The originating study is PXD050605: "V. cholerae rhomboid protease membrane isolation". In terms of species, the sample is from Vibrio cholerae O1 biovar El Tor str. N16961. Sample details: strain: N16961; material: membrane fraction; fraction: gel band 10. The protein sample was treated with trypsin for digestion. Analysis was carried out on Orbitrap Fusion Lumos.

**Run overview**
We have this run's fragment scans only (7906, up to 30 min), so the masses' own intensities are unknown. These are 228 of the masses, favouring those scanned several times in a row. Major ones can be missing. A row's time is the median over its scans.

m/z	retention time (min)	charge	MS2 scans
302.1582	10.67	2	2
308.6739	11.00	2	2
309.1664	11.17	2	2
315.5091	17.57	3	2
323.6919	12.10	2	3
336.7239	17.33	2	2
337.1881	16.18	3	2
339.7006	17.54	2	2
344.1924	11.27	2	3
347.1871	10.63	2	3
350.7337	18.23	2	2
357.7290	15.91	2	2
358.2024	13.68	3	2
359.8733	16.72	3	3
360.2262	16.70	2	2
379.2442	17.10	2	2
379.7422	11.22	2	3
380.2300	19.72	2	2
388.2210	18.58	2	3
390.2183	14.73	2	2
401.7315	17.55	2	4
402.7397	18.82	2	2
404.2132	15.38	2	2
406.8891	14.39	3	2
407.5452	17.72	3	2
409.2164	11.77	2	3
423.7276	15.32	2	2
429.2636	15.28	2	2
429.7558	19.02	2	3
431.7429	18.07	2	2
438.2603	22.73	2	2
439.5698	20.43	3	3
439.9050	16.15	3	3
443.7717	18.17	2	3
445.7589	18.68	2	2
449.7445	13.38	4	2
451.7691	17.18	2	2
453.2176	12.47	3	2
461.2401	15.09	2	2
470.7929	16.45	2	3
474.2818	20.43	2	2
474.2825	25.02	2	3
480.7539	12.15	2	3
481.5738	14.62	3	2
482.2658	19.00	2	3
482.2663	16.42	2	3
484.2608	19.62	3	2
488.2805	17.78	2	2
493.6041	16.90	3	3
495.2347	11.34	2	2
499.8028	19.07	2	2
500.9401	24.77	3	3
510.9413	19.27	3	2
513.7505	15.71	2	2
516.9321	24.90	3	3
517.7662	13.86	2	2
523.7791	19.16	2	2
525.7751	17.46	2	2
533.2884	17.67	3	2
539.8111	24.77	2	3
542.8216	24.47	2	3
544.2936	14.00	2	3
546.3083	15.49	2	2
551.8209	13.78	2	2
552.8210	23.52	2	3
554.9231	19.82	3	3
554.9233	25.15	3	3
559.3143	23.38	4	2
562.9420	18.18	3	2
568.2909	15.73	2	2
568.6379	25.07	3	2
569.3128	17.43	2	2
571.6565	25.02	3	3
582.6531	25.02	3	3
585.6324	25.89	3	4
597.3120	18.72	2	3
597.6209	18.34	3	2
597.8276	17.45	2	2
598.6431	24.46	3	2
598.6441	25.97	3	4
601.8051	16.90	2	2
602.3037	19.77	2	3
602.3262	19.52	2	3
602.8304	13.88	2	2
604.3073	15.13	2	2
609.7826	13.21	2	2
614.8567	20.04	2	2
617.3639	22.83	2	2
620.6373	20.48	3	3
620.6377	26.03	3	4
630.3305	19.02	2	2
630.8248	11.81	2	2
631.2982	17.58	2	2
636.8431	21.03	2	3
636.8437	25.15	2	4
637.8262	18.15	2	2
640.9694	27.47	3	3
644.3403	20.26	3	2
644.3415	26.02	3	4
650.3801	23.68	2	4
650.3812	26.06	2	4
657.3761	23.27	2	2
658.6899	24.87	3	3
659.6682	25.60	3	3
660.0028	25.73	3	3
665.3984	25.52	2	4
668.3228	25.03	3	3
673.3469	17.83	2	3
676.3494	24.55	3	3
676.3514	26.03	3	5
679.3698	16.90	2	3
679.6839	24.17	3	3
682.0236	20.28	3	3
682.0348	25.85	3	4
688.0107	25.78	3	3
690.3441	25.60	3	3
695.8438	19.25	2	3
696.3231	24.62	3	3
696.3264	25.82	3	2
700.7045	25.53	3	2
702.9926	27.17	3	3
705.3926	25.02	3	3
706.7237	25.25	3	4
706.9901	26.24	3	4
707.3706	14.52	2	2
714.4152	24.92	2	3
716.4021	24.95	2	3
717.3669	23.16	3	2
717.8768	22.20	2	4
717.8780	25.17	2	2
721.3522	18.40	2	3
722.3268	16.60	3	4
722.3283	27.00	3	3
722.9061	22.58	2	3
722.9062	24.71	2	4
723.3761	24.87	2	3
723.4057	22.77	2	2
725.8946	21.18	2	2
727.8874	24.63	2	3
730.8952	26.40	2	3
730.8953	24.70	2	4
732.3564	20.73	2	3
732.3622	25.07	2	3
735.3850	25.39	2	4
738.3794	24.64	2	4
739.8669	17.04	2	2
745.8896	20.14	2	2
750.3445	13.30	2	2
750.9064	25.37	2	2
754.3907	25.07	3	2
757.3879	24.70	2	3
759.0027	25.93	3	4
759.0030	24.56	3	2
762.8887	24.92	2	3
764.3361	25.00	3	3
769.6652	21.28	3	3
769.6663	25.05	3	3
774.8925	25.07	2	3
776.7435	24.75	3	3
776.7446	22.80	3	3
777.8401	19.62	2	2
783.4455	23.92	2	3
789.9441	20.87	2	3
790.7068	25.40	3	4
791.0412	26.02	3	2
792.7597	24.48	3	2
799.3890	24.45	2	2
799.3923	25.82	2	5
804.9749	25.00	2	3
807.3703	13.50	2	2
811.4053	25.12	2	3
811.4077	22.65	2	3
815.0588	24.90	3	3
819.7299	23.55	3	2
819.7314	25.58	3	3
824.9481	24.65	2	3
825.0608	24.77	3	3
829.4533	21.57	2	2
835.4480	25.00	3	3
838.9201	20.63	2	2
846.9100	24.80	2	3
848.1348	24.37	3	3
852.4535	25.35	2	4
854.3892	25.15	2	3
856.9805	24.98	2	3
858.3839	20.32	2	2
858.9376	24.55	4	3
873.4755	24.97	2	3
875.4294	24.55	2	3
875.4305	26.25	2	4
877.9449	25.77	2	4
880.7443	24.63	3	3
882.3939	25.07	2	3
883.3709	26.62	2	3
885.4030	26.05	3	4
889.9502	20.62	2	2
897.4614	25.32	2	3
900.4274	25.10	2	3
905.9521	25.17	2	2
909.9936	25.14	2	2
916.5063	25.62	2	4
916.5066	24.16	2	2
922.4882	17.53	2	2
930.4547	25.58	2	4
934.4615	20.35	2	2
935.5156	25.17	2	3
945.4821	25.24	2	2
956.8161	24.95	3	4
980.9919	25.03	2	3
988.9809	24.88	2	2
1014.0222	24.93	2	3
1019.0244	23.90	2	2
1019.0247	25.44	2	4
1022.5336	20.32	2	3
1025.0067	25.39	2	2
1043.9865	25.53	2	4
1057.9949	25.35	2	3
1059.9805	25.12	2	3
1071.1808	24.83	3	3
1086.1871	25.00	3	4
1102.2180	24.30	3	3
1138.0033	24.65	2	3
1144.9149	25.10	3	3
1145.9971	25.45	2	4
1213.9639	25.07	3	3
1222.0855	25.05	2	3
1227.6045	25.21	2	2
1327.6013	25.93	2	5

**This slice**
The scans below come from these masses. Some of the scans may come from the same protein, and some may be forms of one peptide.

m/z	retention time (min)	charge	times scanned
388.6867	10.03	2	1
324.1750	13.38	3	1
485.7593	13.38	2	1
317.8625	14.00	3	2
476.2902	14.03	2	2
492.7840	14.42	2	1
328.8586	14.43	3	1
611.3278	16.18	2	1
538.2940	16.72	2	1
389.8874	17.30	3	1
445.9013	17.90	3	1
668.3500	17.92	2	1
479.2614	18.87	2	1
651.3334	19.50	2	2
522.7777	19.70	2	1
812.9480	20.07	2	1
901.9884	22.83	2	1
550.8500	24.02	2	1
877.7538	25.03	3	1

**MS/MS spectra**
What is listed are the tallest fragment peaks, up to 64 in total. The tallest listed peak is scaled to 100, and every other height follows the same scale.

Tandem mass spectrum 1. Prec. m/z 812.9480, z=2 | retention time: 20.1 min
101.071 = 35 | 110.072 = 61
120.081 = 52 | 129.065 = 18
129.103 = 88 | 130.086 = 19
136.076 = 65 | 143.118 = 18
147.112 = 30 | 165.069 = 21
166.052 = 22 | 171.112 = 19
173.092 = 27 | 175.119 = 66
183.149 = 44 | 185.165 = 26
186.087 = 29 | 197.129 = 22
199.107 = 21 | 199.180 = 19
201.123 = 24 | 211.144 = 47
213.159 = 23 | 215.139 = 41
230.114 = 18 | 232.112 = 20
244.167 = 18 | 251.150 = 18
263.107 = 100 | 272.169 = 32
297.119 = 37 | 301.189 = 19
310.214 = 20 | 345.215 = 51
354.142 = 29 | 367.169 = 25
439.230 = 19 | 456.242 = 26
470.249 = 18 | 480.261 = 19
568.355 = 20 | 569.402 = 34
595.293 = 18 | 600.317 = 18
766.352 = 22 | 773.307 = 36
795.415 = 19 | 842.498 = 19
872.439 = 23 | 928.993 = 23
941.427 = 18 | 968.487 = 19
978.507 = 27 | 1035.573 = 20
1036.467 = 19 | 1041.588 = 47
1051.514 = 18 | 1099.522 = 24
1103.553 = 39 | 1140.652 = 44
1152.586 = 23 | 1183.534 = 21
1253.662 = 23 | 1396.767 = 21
Top hit: EGQGIVAQGVLVEPTK (90%)
From: Cytochrome c-type biogenesis protein CcmE (ccmE, Q9KQE7)
Peaks accounted for: 147.112 y1; 345.215 y3; 842.498 y8; 1041.588 y10; 1140.652 y11; 129.103 y1-H2O; 130.086 y1-NH3; 456.242 y4-H2O; 297.119 b3-H2O; 354.142 b4-H2O; 101.071 imm Q

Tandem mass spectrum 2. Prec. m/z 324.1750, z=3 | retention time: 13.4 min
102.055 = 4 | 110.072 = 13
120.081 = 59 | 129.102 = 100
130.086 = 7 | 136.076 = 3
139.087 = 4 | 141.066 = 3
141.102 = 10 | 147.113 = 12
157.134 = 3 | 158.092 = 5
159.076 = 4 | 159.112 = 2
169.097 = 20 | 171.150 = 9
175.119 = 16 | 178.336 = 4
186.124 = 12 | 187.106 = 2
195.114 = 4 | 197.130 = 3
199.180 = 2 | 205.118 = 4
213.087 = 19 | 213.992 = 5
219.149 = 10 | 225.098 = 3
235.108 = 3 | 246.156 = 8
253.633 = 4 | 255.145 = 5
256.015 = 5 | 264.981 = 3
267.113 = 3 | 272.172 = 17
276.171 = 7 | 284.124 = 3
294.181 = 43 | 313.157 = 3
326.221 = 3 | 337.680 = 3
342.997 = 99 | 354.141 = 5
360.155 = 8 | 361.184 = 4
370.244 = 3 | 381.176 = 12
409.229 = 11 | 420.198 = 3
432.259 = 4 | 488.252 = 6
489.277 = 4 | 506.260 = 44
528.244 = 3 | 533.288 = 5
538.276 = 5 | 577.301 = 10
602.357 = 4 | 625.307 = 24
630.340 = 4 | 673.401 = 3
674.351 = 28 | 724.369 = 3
Top hit: FVVSEHPR (99%)
From: Regulatory protein LuxO (luxO, O87455)
Peaks accounted for: 175.119 y1; 272.172 y2; 409.229 y3; 205.118 y3++; 538.276 y4; 625.307 y5; 313.157 y5++; 724.369 y6; 158.092 y1-NH3; 255.145 y2-NH3; 219.149 a2; 354.141 internal-SEH; 102.055 imm E; 110.072 imm H; 120.081 imm F

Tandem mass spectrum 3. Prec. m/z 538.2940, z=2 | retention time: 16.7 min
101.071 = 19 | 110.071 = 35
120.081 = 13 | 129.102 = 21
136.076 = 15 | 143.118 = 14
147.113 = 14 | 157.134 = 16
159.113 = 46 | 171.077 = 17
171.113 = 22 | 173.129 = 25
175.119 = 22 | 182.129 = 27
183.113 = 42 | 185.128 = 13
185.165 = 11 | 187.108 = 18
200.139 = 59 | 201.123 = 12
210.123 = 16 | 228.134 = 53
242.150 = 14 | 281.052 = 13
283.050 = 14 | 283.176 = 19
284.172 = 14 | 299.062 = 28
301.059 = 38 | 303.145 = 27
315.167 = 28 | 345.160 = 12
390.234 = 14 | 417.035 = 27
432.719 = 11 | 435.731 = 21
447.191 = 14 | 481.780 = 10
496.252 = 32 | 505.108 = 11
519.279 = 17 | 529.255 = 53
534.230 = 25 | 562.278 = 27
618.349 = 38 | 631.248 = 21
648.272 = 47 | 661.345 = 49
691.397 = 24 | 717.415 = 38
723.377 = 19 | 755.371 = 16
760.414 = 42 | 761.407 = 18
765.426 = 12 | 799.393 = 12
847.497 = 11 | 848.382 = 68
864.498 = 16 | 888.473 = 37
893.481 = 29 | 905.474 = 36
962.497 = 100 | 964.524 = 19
Top hit: IGGMVVEGSVK (99%)
From: Cytochrome c-type biogenesis protein CcmE (ccmE, Q9KQE7)
Peaks accounted for: 147.113 y1; 390.234 y4; 519.279 y5; 618.349 y6; 717.415 y7; 905.474 y9; 962.497 y10; 171.113 b2; 228.134 b3; 129.102 y1-H2O; 210.123 b3-H2O; 143.118 a2; 200.139 a3; 345.160 internal-GGMV

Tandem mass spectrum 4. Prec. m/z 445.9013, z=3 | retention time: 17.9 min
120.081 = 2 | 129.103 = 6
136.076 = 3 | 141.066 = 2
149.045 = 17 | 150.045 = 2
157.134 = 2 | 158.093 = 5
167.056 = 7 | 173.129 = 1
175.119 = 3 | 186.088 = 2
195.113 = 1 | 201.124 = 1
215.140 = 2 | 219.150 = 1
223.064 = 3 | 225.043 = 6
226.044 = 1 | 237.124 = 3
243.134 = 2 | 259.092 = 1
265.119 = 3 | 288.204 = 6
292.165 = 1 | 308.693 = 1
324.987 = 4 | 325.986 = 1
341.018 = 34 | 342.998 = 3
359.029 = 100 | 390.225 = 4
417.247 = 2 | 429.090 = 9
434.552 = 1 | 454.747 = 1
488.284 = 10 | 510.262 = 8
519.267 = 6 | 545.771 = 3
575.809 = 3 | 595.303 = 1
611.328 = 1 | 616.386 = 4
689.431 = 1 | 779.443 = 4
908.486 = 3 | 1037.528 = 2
Top hit: NAIEEYKAELR (99%)
From: Phosphoenolpyruvate-protein phosphotransferase (VC_0965, Q9KTD7)
Peaks accounted for: 175.119 y1; 288.204 y2; 417.247 y3; 488.284 y4; 308.693 y5++; 779.443 y6; 390.225 y6++; 908.486 y7; 454.747 y7++; 1037.528 y8; 519.267 y8++; 575.809 y9++; 611.328 y10++; 186.088 b2; 510.262 y8-H2O++; 158.093 a2; 136.076 imm Y

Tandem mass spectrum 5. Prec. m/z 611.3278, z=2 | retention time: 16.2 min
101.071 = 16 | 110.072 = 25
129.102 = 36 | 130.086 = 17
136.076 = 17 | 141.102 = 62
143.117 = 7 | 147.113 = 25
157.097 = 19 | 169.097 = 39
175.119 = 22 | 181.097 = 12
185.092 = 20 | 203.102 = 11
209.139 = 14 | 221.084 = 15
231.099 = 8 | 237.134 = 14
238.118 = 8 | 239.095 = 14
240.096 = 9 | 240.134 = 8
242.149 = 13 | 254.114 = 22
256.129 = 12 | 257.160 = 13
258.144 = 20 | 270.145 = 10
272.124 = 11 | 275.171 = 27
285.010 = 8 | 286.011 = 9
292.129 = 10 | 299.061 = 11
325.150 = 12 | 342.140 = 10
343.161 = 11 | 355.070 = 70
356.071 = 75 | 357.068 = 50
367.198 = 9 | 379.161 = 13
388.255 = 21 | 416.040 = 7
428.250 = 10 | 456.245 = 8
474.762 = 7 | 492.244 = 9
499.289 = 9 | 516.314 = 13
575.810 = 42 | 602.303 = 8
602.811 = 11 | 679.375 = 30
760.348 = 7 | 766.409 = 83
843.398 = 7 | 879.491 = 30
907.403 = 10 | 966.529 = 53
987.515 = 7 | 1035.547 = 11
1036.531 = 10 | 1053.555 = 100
Top hit: APSSLSYQIQK (99%)
From: Transcriptional regulator, LysR family (VC_A0575, Q9KM14)
Peaks accounted for: 147.113 y1; 275.171 y2; 388.255 y3; 516.314 y4; 679.375 y5; 766.409 y6; 879.491 y7; 966.529 y8; 1053.555 y9; 575.810 y10++; 169.097 b2; 256.129 b3; 343.161 b4; 456.245 b5; 129.102 y1-H2O; 130.086 y1-NH3; 257.160 y2-H2O; 258.144 y2-NH3; 499.289 y4-NH3; 474.762 y8-H2O++; 1035.547 y9-H2O; 1036.531 y9-NH3; 238.118 b3-H2O; 325.150 b4-H2O; 141.102 a2; 428.250 a5; 602.811 parent-NH3++; 157.097 internal-PS-CO; 185.092 internal-PS; 242.149 internal-QI; 254.114 internal-PSS-H2O; 272.124 internal-PSS; 292.129 internal-YQ; 379.161 internal-SYQ; 492.244 internal-LSYQ; 101.071 imm Q; 136.076 imm Y

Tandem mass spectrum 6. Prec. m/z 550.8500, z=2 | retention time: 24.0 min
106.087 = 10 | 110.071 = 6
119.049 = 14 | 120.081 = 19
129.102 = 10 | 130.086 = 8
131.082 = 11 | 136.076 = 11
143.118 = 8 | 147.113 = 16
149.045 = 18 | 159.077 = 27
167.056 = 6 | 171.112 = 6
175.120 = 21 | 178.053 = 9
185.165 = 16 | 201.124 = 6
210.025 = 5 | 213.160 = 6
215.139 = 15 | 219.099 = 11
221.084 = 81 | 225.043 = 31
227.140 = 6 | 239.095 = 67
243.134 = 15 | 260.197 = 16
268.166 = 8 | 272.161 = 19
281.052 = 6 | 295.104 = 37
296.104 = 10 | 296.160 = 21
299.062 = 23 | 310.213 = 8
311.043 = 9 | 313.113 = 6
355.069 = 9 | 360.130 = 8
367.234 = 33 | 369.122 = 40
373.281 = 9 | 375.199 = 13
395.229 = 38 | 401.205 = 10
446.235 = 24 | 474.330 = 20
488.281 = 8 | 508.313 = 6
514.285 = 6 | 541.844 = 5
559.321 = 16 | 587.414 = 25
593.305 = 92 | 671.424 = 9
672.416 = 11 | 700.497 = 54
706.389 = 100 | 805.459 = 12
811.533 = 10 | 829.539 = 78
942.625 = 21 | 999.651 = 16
Top hit: TGLELLTLLK (99%)
From: Iron-sulfur cluster assembly protein CyaY (cyaY, Q9KVL8)
Peaks accounted for: 147.113 y1; 260.197 y2; 373.281 y3; 474.330 y4; 587.414 y5; 700.497 y6; 829.539 y7; 942.625 y8; 999.651 y9; 159.077 b2; 272.161 b3; 401.205 b4; 514.285 b5; 129.102 y1-H2O; 130.086 y1-NH3; 811.533 y7-H2O; 131.082 a2; 541.844 parent-H2O++

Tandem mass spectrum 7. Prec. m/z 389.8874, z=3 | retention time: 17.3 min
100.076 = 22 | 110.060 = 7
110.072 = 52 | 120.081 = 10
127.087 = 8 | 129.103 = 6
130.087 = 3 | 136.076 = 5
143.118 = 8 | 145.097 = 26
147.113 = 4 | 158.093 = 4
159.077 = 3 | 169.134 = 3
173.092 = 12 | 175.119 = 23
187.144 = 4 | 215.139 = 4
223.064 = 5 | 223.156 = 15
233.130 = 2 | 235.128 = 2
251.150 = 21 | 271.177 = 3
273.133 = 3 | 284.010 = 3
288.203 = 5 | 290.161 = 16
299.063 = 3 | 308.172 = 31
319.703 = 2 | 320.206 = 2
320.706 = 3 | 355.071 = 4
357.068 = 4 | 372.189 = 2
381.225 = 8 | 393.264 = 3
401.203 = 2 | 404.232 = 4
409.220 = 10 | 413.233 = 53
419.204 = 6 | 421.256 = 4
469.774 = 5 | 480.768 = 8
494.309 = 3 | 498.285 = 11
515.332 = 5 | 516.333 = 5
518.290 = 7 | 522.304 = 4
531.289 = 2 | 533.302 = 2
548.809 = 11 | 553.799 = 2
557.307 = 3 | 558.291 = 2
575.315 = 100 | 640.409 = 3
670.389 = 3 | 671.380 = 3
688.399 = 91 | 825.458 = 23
Top hit: ATGLHLGETLR (99%)
From: Succinate dehydrogenase flavoprotein subunit (VC_2089, Q9KQB1)
Peaks accounted for: 175.119 y1; 288.203 y2; 518.290 y4; 575.315 y5; 688.399 y6; 825.458 y7; 413.233 y7++; 469.774 y8++; 498.285 y9++; 548.809 y10++; 173.092 b2; 158.093 y1-NH3; 271.177 y2-NH3; 557.307 y5-H2O; 558.291 y5-NH3; 670.389 y6-H2O; 404.232 y7-H2O++; 145.097 a2; 159.077 internal-TG; 187.144 internal-TL-CO; 215.139 internal-TL; 223.156 internal-LH-CO; 251.150 internal-LH; 308.172 internal-GLH; 401.203 internal-LGET; 409.220 internal-TGLH; 421.256 internal-GLHL; 110.072 imm H

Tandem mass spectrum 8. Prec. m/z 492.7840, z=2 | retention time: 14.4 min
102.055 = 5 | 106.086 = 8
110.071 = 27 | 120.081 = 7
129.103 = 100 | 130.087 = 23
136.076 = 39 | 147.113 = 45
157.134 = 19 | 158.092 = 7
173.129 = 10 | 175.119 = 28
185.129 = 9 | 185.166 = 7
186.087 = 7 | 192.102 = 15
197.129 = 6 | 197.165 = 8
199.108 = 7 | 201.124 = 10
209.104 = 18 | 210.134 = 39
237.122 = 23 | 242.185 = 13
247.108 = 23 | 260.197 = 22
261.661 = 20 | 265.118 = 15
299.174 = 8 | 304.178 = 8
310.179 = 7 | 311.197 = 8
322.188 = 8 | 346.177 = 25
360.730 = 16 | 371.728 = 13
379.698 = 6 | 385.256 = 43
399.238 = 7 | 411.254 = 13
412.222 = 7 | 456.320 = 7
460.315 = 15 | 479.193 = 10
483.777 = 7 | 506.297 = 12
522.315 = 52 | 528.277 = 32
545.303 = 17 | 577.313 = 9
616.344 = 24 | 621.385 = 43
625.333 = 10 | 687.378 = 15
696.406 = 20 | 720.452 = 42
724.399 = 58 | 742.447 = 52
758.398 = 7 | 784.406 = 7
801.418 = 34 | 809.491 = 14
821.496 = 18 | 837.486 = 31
Top hit: YTVVHPIR (99%)
From: Methyl-accepting chemotaxis protein (VC_1248, Q9KSK8)
Peaks accounted for: 175.119 y1; 385.256 y3; 522.315 y4; 261.661 y4++; 621.385 y5; 311.197 y5++; 720.452 y6; 360.730 y6++; 821.496 y7; 411.254 y7++; 265.118 b2; 158.092 y1-NH3; 247.108 b2-H2O; 346.177 b3-H2O; 237.122 a2; 483.777 parent-H2O++; 110.071 imm H; 136.076 imm Y

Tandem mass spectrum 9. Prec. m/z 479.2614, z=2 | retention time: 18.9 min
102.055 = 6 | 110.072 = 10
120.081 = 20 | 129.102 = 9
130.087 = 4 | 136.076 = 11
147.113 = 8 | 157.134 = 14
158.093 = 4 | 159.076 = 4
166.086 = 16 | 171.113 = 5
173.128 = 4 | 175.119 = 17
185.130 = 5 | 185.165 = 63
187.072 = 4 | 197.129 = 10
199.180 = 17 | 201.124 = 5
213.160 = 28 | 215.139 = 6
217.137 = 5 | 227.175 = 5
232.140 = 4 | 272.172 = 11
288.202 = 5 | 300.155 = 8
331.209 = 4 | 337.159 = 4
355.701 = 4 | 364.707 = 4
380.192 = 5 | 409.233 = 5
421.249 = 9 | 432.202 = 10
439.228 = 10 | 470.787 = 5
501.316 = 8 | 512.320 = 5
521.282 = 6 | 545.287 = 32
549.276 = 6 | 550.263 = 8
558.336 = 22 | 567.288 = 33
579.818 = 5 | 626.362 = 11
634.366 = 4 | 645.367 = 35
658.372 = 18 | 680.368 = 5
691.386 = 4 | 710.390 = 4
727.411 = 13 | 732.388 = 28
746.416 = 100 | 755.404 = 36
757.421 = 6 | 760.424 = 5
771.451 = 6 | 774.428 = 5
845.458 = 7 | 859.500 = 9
Top hit: ADLLIC(+57.02)PR (90%)
From: Transcriptional regulator, LysR family (VC_A0575, Q9KM14)
Peaks accounted for: 175.119 y1; 272.172 y2; 432.202 y3; 545.287 y4; 658.372 y5; 771.451 y6; 187.072 b2; 300.155 b3; 158.093 y1-NH3; 159.076 a2

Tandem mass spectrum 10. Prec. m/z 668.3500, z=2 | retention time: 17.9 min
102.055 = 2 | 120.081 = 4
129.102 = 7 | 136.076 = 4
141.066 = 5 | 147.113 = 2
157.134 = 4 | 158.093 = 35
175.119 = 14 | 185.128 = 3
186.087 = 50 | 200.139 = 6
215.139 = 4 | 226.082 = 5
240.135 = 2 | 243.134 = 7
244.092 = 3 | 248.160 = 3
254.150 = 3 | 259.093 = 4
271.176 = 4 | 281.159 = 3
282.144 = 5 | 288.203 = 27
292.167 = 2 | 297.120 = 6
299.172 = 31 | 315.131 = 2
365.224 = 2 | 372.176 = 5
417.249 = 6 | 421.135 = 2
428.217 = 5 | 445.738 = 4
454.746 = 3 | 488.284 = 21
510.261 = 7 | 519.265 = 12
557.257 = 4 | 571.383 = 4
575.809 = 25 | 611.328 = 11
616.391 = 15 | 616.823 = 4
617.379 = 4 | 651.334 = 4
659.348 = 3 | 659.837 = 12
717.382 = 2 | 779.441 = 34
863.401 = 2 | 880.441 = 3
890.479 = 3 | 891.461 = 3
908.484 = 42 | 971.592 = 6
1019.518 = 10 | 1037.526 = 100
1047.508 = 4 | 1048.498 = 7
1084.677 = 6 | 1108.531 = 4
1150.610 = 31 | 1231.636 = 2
Same neutral mass as scan 4, in a different charge state and at about the same time. The peaks in common include that scan's y4, y6, y7, y7++, y8, y8++, y9++ and y10++.
Top hit: NAIEEYKAELR (99%)
From: Phosphoenolpyruvate-protein phosphotransferase (VC_0965, Q9KTD7)
Peaks accounted for: 175.119 y1; 288.203 y2; 417.249 y3; 488.284 y4; 779.441 y6; 908.484 y7; 454.746 y7++; 1037.526 y8; 519.265 y8++; 1150.610 y9; 575.809 y9++; 611.328 y10++; 186.087 b2; 299.172 b3; 428.217 b4; 557.257 b5; 1048.498 b9; 890.479 y7-H2O; 891.461 y7-NH3; 445.738 y7-H2O++; 1019.518 y8-H2O; 510.261 y8-H2O++; 281.159 b3-H2O; 282.144 b3-NH3; 158.093 a2; 271.176 a3; 659.348 parent-H2O++; 659.837 parent-NH3++; 157.134 internal-AI-CO; 185.128 internal-AI; 200.139 internal-KA; 215.139 internal-IE-CO; 243.134 internal-IE; 259.093 internal-EE; 292.167 internal-YK; 372.176 internal-IEE; 102.055 imm E; 136.076 imm Y

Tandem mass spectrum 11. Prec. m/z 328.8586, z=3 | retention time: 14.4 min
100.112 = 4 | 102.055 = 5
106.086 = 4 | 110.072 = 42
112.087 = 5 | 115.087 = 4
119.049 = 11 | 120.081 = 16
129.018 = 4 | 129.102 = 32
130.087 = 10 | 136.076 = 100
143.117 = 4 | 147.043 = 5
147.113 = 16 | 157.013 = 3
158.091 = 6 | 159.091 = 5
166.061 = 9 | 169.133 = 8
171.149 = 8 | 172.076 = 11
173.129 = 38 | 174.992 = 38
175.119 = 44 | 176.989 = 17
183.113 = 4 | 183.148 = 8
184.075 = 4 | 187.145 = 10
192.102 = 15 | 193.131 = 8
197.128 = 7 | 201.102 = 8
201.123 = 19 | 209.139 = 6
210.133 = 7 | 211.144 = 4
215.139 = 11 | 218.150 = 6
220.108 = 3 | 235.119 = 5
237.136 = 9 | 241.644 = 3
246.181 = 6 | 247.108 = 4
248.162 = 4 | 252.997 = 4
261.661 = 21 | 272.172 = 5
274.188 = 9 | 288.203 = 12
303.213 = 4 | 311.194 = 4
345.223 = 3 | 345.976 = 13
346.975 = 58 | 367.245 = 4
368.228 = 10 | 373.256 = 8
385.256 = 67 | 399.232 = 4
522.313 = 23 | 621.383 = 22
The same neutral mass as scan 8, at another charge and at about the same time. The peaks in common include scan 8's y1, y3, y4, y4++, y5 and y5++.
Top hit: YTVVHPIR (99%)
From: Methyl-accepting chemotaxis protein (VC_1248, Q9KSK8)
Peaks accounted for: 175.119 y1; 288.203 y2; 385.256 y3; 193.131 y3++; 522.313 y4; 261.661 y4++; 621.383 y5; 311.194 y5++; 158.091 y1-NH3; 367.245 y3-H2O; 368.228 y3-NH3; 247.108 b2-H2O; 173.129 internal-TV-CO; 183.113 internal-TV-H2O; 183.148 internal-PI-CO; 201.123 internal-TV; 209.139 internal-VH-CO; 211.144 internal-PI; 235.119 internal-HP; 237.136 internal-VH; 110.072 imm H; 112.087 imm R-NH3; 136.076 imm Y

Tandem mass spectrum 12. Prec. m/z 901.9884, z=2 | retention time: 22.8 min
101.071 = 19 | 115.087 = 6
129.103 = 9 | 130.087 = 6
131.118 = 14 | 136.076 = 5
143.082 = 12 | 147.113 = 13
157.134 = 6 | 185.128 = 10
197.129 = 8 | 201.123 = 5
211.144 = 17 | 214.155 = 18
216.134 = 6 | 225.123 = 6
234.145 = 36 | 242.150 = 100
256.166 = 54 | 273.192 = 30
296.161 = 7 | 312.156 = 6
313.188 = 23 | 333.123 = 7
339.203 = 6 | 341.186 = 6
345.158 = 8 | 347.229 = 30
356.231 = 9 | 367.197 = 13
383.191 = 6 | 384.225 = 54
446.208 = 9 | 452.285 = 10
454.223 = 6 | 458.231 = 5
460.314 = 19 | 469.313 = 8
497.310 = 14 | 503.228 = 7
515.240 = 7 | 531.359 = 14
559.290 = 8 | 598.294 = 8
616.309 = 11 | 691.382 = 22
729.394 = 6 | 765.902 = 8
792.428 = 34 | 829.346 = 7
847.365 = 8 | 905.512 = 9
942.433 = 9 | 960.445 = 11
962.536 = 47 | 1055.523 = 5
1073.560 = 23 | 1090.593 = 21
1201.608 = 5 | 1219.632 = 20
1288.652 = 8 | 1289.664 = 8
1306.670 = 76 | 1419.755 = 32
Top hit: AALQISEQGLTC(+57.02)ALLSK (99%)
From: Succinate dehydrogenase flavoprotein subunit (VC_2089, Q9KQB1)
Peaks accounted for: 147.113 y1; 234.145 y2; 347.229 y3; 460.314 y4; 691.382 y6; 792.428 y7; 905.512 y8; 962.536 y9; 1090.593 y10; 1219.632 y11; 1306.670 y12; 1419.755 y13; 143.082 b2; 256.166 b3; 384.225 b4; 497.310 b5; 129.103 y1-H2O; 130.087 y1-NH3; 216.134 y2-H2O; 1073.560 y10-NH3; 1288.652 y12-H2O; 765.902 y14-NH3++; 367.197 b4-NH3; 115.087 a2; 356.231 a4; 469.313 a5; 157.134 internal-AL-CO; 185.128 internal-AL; 201.123 internal-IS; 214.155 internal-LQ-CO; 242.150 internal-LQ; 313.188 internal-ALQ; 333.123 internal-TC(+57.02)A; 345.158 internal-C(+57.02)AL; 446.208 internal-LTC(+57.02)A; 101.071 imm Q; 1289.664 y12-H2O 13C

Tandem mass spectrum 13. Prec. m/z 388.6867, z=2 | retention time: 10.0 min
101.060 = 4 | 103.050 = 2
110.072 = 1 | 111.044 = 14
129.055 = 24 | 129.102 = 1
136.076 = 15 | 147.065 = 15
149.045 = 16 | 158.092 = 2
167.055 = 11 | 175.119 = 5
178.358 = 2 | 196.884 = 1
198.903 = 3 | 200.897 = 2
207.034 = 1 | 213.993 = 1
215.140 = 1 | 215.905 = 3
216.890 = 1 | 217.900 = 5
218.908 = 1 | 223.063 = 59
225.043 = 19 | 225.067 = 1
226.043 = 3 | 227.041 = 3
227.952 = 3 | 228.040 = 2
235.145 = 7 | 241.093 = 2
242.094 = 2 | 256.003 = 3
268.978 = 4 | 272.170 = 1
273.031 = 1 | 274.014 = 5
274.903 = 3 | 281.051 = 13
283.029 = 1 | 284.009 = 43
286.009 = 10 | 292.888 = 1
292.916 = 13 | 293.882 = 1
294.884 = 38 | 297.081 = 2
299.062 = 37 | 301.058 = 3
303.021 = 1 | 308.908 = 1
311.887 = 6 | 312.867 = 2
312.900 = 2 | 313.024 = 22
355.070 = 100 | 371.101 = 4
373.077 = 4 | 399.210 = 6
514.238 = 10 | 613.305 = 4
Top hit: unassigned

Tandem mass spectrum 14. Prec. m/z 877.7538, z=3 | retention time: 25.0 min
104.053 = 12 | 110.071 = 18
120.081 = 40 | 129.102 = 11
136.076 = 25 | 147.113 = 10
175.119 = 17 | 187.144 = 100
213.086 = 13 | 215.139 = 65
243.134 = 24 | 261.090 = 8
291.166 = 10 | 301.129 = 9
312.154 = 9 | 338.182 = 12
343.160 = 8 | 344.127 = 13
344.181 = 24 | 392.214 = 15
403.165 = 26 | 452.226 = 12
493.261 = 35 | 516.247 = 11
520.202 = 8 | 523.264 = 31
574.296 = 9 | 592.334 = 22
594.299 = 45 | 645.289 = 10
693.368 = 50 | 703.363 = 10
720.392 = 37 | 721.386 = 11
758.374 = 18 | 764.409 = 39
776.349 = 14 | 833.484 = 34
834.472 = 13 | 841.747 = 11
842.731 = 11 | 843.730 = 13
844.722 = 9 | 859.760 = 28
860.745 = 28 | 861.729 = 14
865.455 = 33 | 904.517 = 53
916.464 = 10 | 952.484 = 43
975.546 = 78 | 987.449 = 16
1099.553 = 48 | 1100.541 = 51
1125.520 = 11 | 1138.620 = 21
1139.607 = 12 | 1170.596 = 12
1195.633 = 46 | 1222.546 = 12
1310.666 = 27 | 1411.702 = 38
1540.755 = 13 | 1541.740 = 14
Top hit: IEC(+57.02)LELDNLMETAFSTAVAANYR (99%)
From: Succinate dehydrogenase flavoprotein subunit (VC_2089, Q9KQB1)
Peaks accounted for: 175.119 y1; 338.182 y2; 452.226 y3; 523.264 y4; 594.299 y5; 693.368 y6; 764.409 y7; 865.455 y8; 952.484 y9; 1099.553 y10; 1170.596 y11; 243.134 b2; 403.165 b3; 516.247 b4; 645.289 b5; 758.374 b6; 987.449 b8; 1100.541 b9; 215.139 a2; 261.090 internal-ME; 343.160 internal-LDN; 104.053 imm M; 120.081 imm F; 136.076 imm Y
Likely interfering peptide: TLETDGYAAIQVTTGSK/2 at m/z 877.94, with 147.113 y1; 291.166 y3; 344.181 b3; 392.214 y4; 493.261 y5; 592.334 y6; 720.392 y7; 904.517 y9; 975.546 y10; 1195.633 y12; 1310.666 y13; 1411.702 y14; 1540.755 y15

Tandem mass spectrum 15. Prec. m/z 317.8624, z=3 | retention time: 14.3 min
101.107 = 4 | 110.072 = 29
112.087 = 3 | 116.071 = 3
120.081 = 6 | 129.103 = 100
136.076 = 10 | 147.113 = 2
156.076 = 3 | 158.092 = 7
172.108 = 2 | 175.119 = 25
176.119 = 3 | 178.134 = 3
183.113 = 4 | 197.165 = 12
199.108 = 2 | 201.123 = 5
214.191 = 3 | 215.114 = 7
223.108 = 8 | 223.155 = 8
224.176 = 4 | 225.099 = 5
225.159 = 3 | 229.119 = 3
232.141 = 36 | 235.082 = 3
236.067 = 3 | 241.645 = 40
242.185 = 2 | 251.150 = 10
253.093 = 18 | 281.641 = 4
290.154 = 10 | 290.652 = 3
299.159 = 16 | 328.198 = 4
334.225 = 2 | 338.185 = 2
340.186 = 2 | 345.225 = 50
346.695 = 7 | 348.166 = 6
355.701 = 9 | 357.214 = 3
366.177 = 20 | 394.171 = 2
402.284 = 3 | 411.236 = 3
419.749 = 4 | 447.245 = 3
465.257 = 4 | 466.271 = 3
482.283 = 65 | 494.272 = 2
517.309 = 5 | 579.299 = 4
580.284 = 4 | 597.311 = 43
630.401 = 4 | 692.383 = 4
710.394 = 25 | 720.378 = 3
Top hit: LKLDHLGR (99%)
From: Succinate dehydrogenase flavoprotein subunit (VC_2089, Q9KQB1)
Peaks accounted for: 175.119 y1; 232.141 y2; 345.225 y3; 482.283 y4; 241.645 y4++; 597.311 y5; 299.159 y5++; 710.394 y6; 355.701 y6++; 419.749 y7++; 242.185 b2; 158.092 y1-NH3; 215.114 y2-NH3; 328.198 y3-NH3; 465.257 y4-NH3; 579.299 y5-H2O; 580.284 y5-NH3; 290.154 y5-H2O++; 692.383 y6-H2O; 346.695 y6-H2O++; 411.236 y7-NH3++; 224.176 b2-H2O; 225.159 b2-NH3; 214.191 a2; 201.123 internal-LD-CO; 223.155 internal-HL-CO; 225.099 internal-DH-CO; 229.119 internal-LD; 251.150 internal-HL; 253.093 internal-DH; 357.214 internal-KLD; 366.177 internal-LDH; 494.272 internal-KLDH; 101.107 imm K; 110.072 imm H; 112.087 imm R-NH3

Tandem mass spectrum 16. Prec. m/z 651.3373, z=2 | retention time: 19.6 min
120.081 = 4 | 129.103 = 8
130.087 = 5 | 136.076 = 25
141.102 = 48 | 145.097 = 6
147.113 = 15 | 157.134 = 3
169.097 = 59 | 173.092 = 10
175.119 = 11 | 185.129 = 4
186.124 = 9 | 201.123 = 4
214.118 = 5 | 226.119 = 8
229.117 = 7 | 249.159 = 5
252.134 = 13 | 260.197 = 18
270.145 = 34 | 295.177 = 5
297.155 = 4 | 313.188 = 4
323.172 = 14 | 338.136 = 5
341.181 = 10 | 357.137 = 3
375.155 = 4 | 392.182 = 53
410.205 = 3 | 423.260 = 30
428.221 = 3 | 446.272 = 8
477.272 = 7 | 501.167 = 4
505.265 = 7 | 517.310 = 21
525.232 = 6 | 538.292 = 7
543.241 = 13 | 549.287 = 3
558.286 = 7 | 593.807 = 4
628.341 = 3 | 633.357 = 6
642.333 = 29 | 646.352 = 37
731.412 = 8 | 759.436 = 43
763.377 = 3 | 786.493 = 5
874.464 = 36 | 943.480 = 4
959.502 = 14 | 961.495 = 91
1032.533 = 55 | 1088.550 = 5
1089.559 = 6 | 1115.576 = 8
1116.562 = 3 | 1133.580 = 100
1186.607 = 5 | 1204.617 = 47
Top hit: PATASDIEASLAR (99%)
From: Succinate dehydrogenase flavoprotein subunit (VC_2089, Q9KQB1)
Peaks accounted for: 175.119 y1; 446.272 y4; 517.310 y5; 646.352 y6; 759.436 y7; 874.464 y8; 961.495 y9; 1032.533 y10; 1133.580 y11; 1204.617 y12; 169.097 b2; 270.145 b3; 341.181 b4; 543.241 b6; 628.341 y6-H2O; 943.480 y9-H2O; 1115.576 y11-H2O; 1116.562 y11-NH3; 558.286 y11-H2O++; 1186.607 y12-H2O; 593.807 y12-H2O++; 252.134 b3-H2O; 323.172 b4-H2O; 410.205 b5-H2O; 525.232 b6-H2O; 141.102 a2; 313.188 a4; 642.333 parent-H2O++; 145.097 internal-AT-CO; 157.134 internal-LA-CO; 173.092 internal-AT; 185.129 internal-LA; 201.123 internal-SL; 229.117 internal-DI

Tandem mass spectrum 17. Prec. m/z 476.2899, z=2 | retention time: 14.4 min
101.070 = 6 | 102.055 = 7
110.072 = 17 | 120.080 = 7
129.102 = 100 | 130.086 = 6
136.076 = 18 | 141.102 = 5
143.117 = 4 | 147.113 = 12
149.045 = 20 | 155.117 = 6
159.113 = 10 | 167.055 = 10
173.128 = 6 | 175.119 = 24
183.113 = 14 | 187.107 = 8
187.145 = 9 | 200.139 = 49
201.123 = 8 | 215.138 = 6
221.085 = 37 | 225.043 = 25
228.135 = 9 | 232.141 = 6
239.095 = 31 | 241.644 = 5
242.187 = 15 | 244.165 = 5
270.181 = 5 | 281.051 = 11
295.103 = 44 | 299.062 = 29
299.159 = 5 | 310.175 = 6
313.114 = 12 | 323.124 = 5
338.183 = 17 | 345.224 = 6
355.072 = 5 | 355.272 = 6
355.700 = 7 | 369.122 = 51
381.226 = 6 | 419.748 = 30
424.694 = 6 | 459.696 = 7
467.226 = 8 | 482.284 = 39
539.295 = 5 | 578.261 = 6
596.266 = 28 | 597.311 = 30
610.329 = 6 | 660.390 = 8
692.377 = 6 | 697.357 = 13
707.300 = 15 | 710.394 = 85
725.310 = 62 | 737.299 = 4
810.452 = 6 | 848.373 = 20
The same neutral mass as scan 15, in a different charge state and at about the same time. Recurring here: that scan's y3, y4, y4++, y5, y5++, y6, y6++ and y7++.
Top hit: LKLDHLGR (99%)
From: Succinate dehydrogenase flavoprotein subunit (VC_2089, Q9KQB1)
Peaks accounted for: 175.119 y1; 232.141 y2; 345.224 y3; 482.284 y4; 241.644 y4++; 597.311 y5; 299.159 y5++; 710.394 y6; 355.700 y6++; 419.748 y7++; 242.187 b2; 355.272 b3; 110.072 imm H
Likely interfering peptide: VSVDSQLSAASPHK/3 at m/z 475.92, with 147.113 y1; 187.107 b2; 381.226 y3; 539.295 y5; 610.329 y6; 810.452 y8

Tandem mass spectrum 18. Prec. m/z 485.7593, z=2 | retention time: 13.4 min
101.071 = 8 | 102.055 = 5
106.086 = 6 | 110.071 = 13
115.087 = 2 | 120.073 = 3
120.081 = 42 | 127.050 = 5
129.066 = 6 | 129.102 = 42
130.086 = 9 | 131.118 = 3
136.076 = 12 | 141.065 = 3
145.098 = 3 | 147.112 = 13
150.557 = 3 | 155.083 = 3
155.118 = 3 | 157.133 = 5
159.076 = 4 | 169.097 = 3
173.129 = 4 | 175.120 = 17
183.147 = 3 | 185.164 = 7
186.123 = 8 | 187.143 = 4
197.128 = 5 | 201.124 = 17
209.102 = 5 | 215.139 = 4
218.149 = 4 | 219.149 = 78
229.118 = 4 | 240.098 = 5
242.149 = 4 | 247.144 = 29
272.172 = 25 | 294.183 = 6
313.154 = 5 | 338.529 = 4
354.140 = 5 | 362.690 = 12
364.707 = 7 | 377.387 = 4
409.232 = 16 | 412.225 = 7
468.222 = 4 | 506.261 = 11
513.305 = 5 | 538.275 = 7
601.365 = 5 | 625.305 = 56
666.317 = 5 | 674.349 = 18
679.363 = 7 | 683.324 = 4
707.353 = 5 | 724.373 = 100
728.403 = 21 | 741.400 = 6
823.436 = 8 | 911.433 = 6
The same neutral mass as scan 2, in a different charge state and at about the same time. Shared peaks include that scan's y1, y2, y3, y4, y5, y5++ and y6.
Top hit: FVVSEHPR (99%)
From: Regulatory protein LuxO (luxO, O87455)
Peaks accounted for: 175.120 y1; 272.172 y2; 409.232 y3; 538.275 y4; 625.305 y5; 313.154 y5++; 724.373 y6; 362.690 y6++; 823.436 y7; 412.225 y7++; 247.144 b2; 707.353 y6-NH3; 219.149 a2; 354.140 internal-SEH; 102.055 imm E; 110.071 imm H; 120.081 imm F

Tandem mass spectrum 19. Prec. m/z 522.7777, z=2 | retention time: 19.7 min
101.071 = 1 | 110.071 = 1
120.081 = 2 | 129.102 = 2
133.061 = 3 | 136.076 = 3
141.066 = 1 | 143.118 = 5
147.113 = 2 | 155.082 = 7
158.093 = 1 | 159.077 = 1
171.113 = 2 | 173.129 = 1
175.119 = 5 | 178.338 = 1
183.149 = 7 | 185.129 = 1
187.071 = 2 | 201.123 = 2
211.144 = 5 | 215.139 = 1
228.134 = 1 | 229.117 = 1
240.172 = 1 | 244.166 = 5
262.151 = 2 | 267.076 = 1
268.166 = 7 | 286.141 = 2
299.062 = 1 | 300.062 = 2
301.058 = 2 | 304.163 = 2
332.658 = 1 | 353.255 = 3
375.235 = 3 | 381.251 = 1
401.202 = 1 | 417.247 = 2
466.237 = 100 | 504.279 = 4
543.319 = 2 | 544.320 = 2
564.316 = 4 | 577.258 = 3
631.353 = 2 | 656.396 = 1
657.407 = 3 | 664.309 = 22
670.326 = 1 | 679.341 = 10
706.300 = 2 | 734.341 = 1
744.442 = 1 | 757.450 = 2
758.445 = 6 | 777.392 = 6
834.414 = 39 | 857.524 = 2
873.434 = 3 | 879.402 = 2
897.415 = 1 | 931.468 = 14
Top hit: LPGIC(+57.02)ELSR (99%)
From: Succinate dehydrogenase flavoprotein subunit (VC_2089, Q9KQB1)
Peaks accounted for: 175.119 y1; 262.151 y2; 375.235 y3; 504.279 y4; 664.309 y5; 332.658 y5++; 777.392 y6; 834.414 y7; 931.468 y8; 466.237 y8++; 211.144 b2; 268.166 b3; 381.251 b4; 670.326 b6; 158.093 y1-NH3; 183.149 a2; 240.172 a3; 353.255 a4; 143.118 internal-GI-CO; 155.082 internal-PG; 171.113 internal-GI; 173.129 internal-LS-CO; 201.123 internal-LS

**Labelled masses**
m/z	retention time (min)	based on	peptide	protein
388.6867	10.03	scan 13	unknown	-
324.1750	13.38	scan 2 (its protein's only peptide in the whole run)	FVVSEHPR	luxO (rests on one peptide)
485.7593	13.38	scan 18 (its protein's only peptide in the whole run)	FVVSEHPR	luxO (rests on one peptide)
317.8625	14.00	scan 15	LKLDHLGR	Succinate dehydrogenase flavoprotein subunit (Q9KQB1)
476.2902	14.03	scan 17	LKLDHLGR	Succinate dehydrogenase flavoprotein subunit (Q9KQB1)
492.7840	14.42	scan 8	YTVVHPIR	Methyl-accepting chemotaxis protein (Q9KSK8)
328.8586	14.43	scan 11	YTVVHPIR	Methyl-accepting chemotaxis protein (Q9KSK8)
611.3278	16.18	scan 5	APSSLSYQIQK	Transcriptional regulator, LysR family (Q9KM14)
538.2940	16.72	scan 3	IGGMVVEGSVK	ccmE
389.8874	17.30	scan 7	ATGLHLGETLR	Succinate dehydrogenase flavoprotein subunit (Q9KQB1)
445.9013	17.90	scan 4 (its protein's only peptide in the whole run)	NAIEEYKAELR	Phosphoenolpyruvate-protein phosphotransferase (Q9KTD7) (rests on one peptide)
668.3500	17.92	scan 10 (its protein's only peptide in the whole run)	NAIEEYKAELR	Phosphoenolpyruvate-protein phosphotransferase (Q9KTD7) (rests on one peptide)
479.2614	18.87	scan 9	ADLLIC(+57.02)PR	Transcriptional regulator, LysR family (Q9KM14)
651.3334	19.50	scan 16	PATASDIEASLAR	Succinate dehydrogenase flavoprotein subunit (Q9KQB1)
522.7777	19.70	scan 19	LPGIC(+57.02)ELSR	Succinate dehydrogenase flavoprotein subunit (Q9KQB1)
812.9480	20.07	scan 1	EGQGIVAQGVLVEPTK	ccmE
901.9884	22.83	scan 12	AALQISEQGLTC(+57.02)ALLSK	Succinate dehydrogenase flavoprotein subunit (Q9KQB1)
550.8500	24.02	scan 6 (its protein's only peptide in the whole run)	TGLELLTLLK	cyaY (rests on one peptide)
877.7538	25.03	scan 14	IEC(+57.02)LELDNLMETAFSTAVAANYR	Succinate dehydrogenase flavoprotein subunit (Q9KQB1)

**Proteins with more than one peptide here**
- Scans 1 and 3: 2 peptides of Cytochrome c-type biogenesis protein CcmE (ccmE, Q9KQE7). These scans cover residues 60-70 and 103-118 of its 160 residues.
- Scans 5 and 9: 2 peptides of Transcriptional regulator, LysR family (VC_A0575, Q9KM14). These scans cover residues 32-42 and 144-151 of its 295 residues.
- Scans 7, 12, 14, 15, 16, 17 and 19: 6 peptides of Succinate dehydrogenase flavoprotein subunit (VC_2089, Q9KQB1). These scans cover residues 22-38, 313-320, 327-335, 414-424, 431-443 and 511-533 of its 588 residues.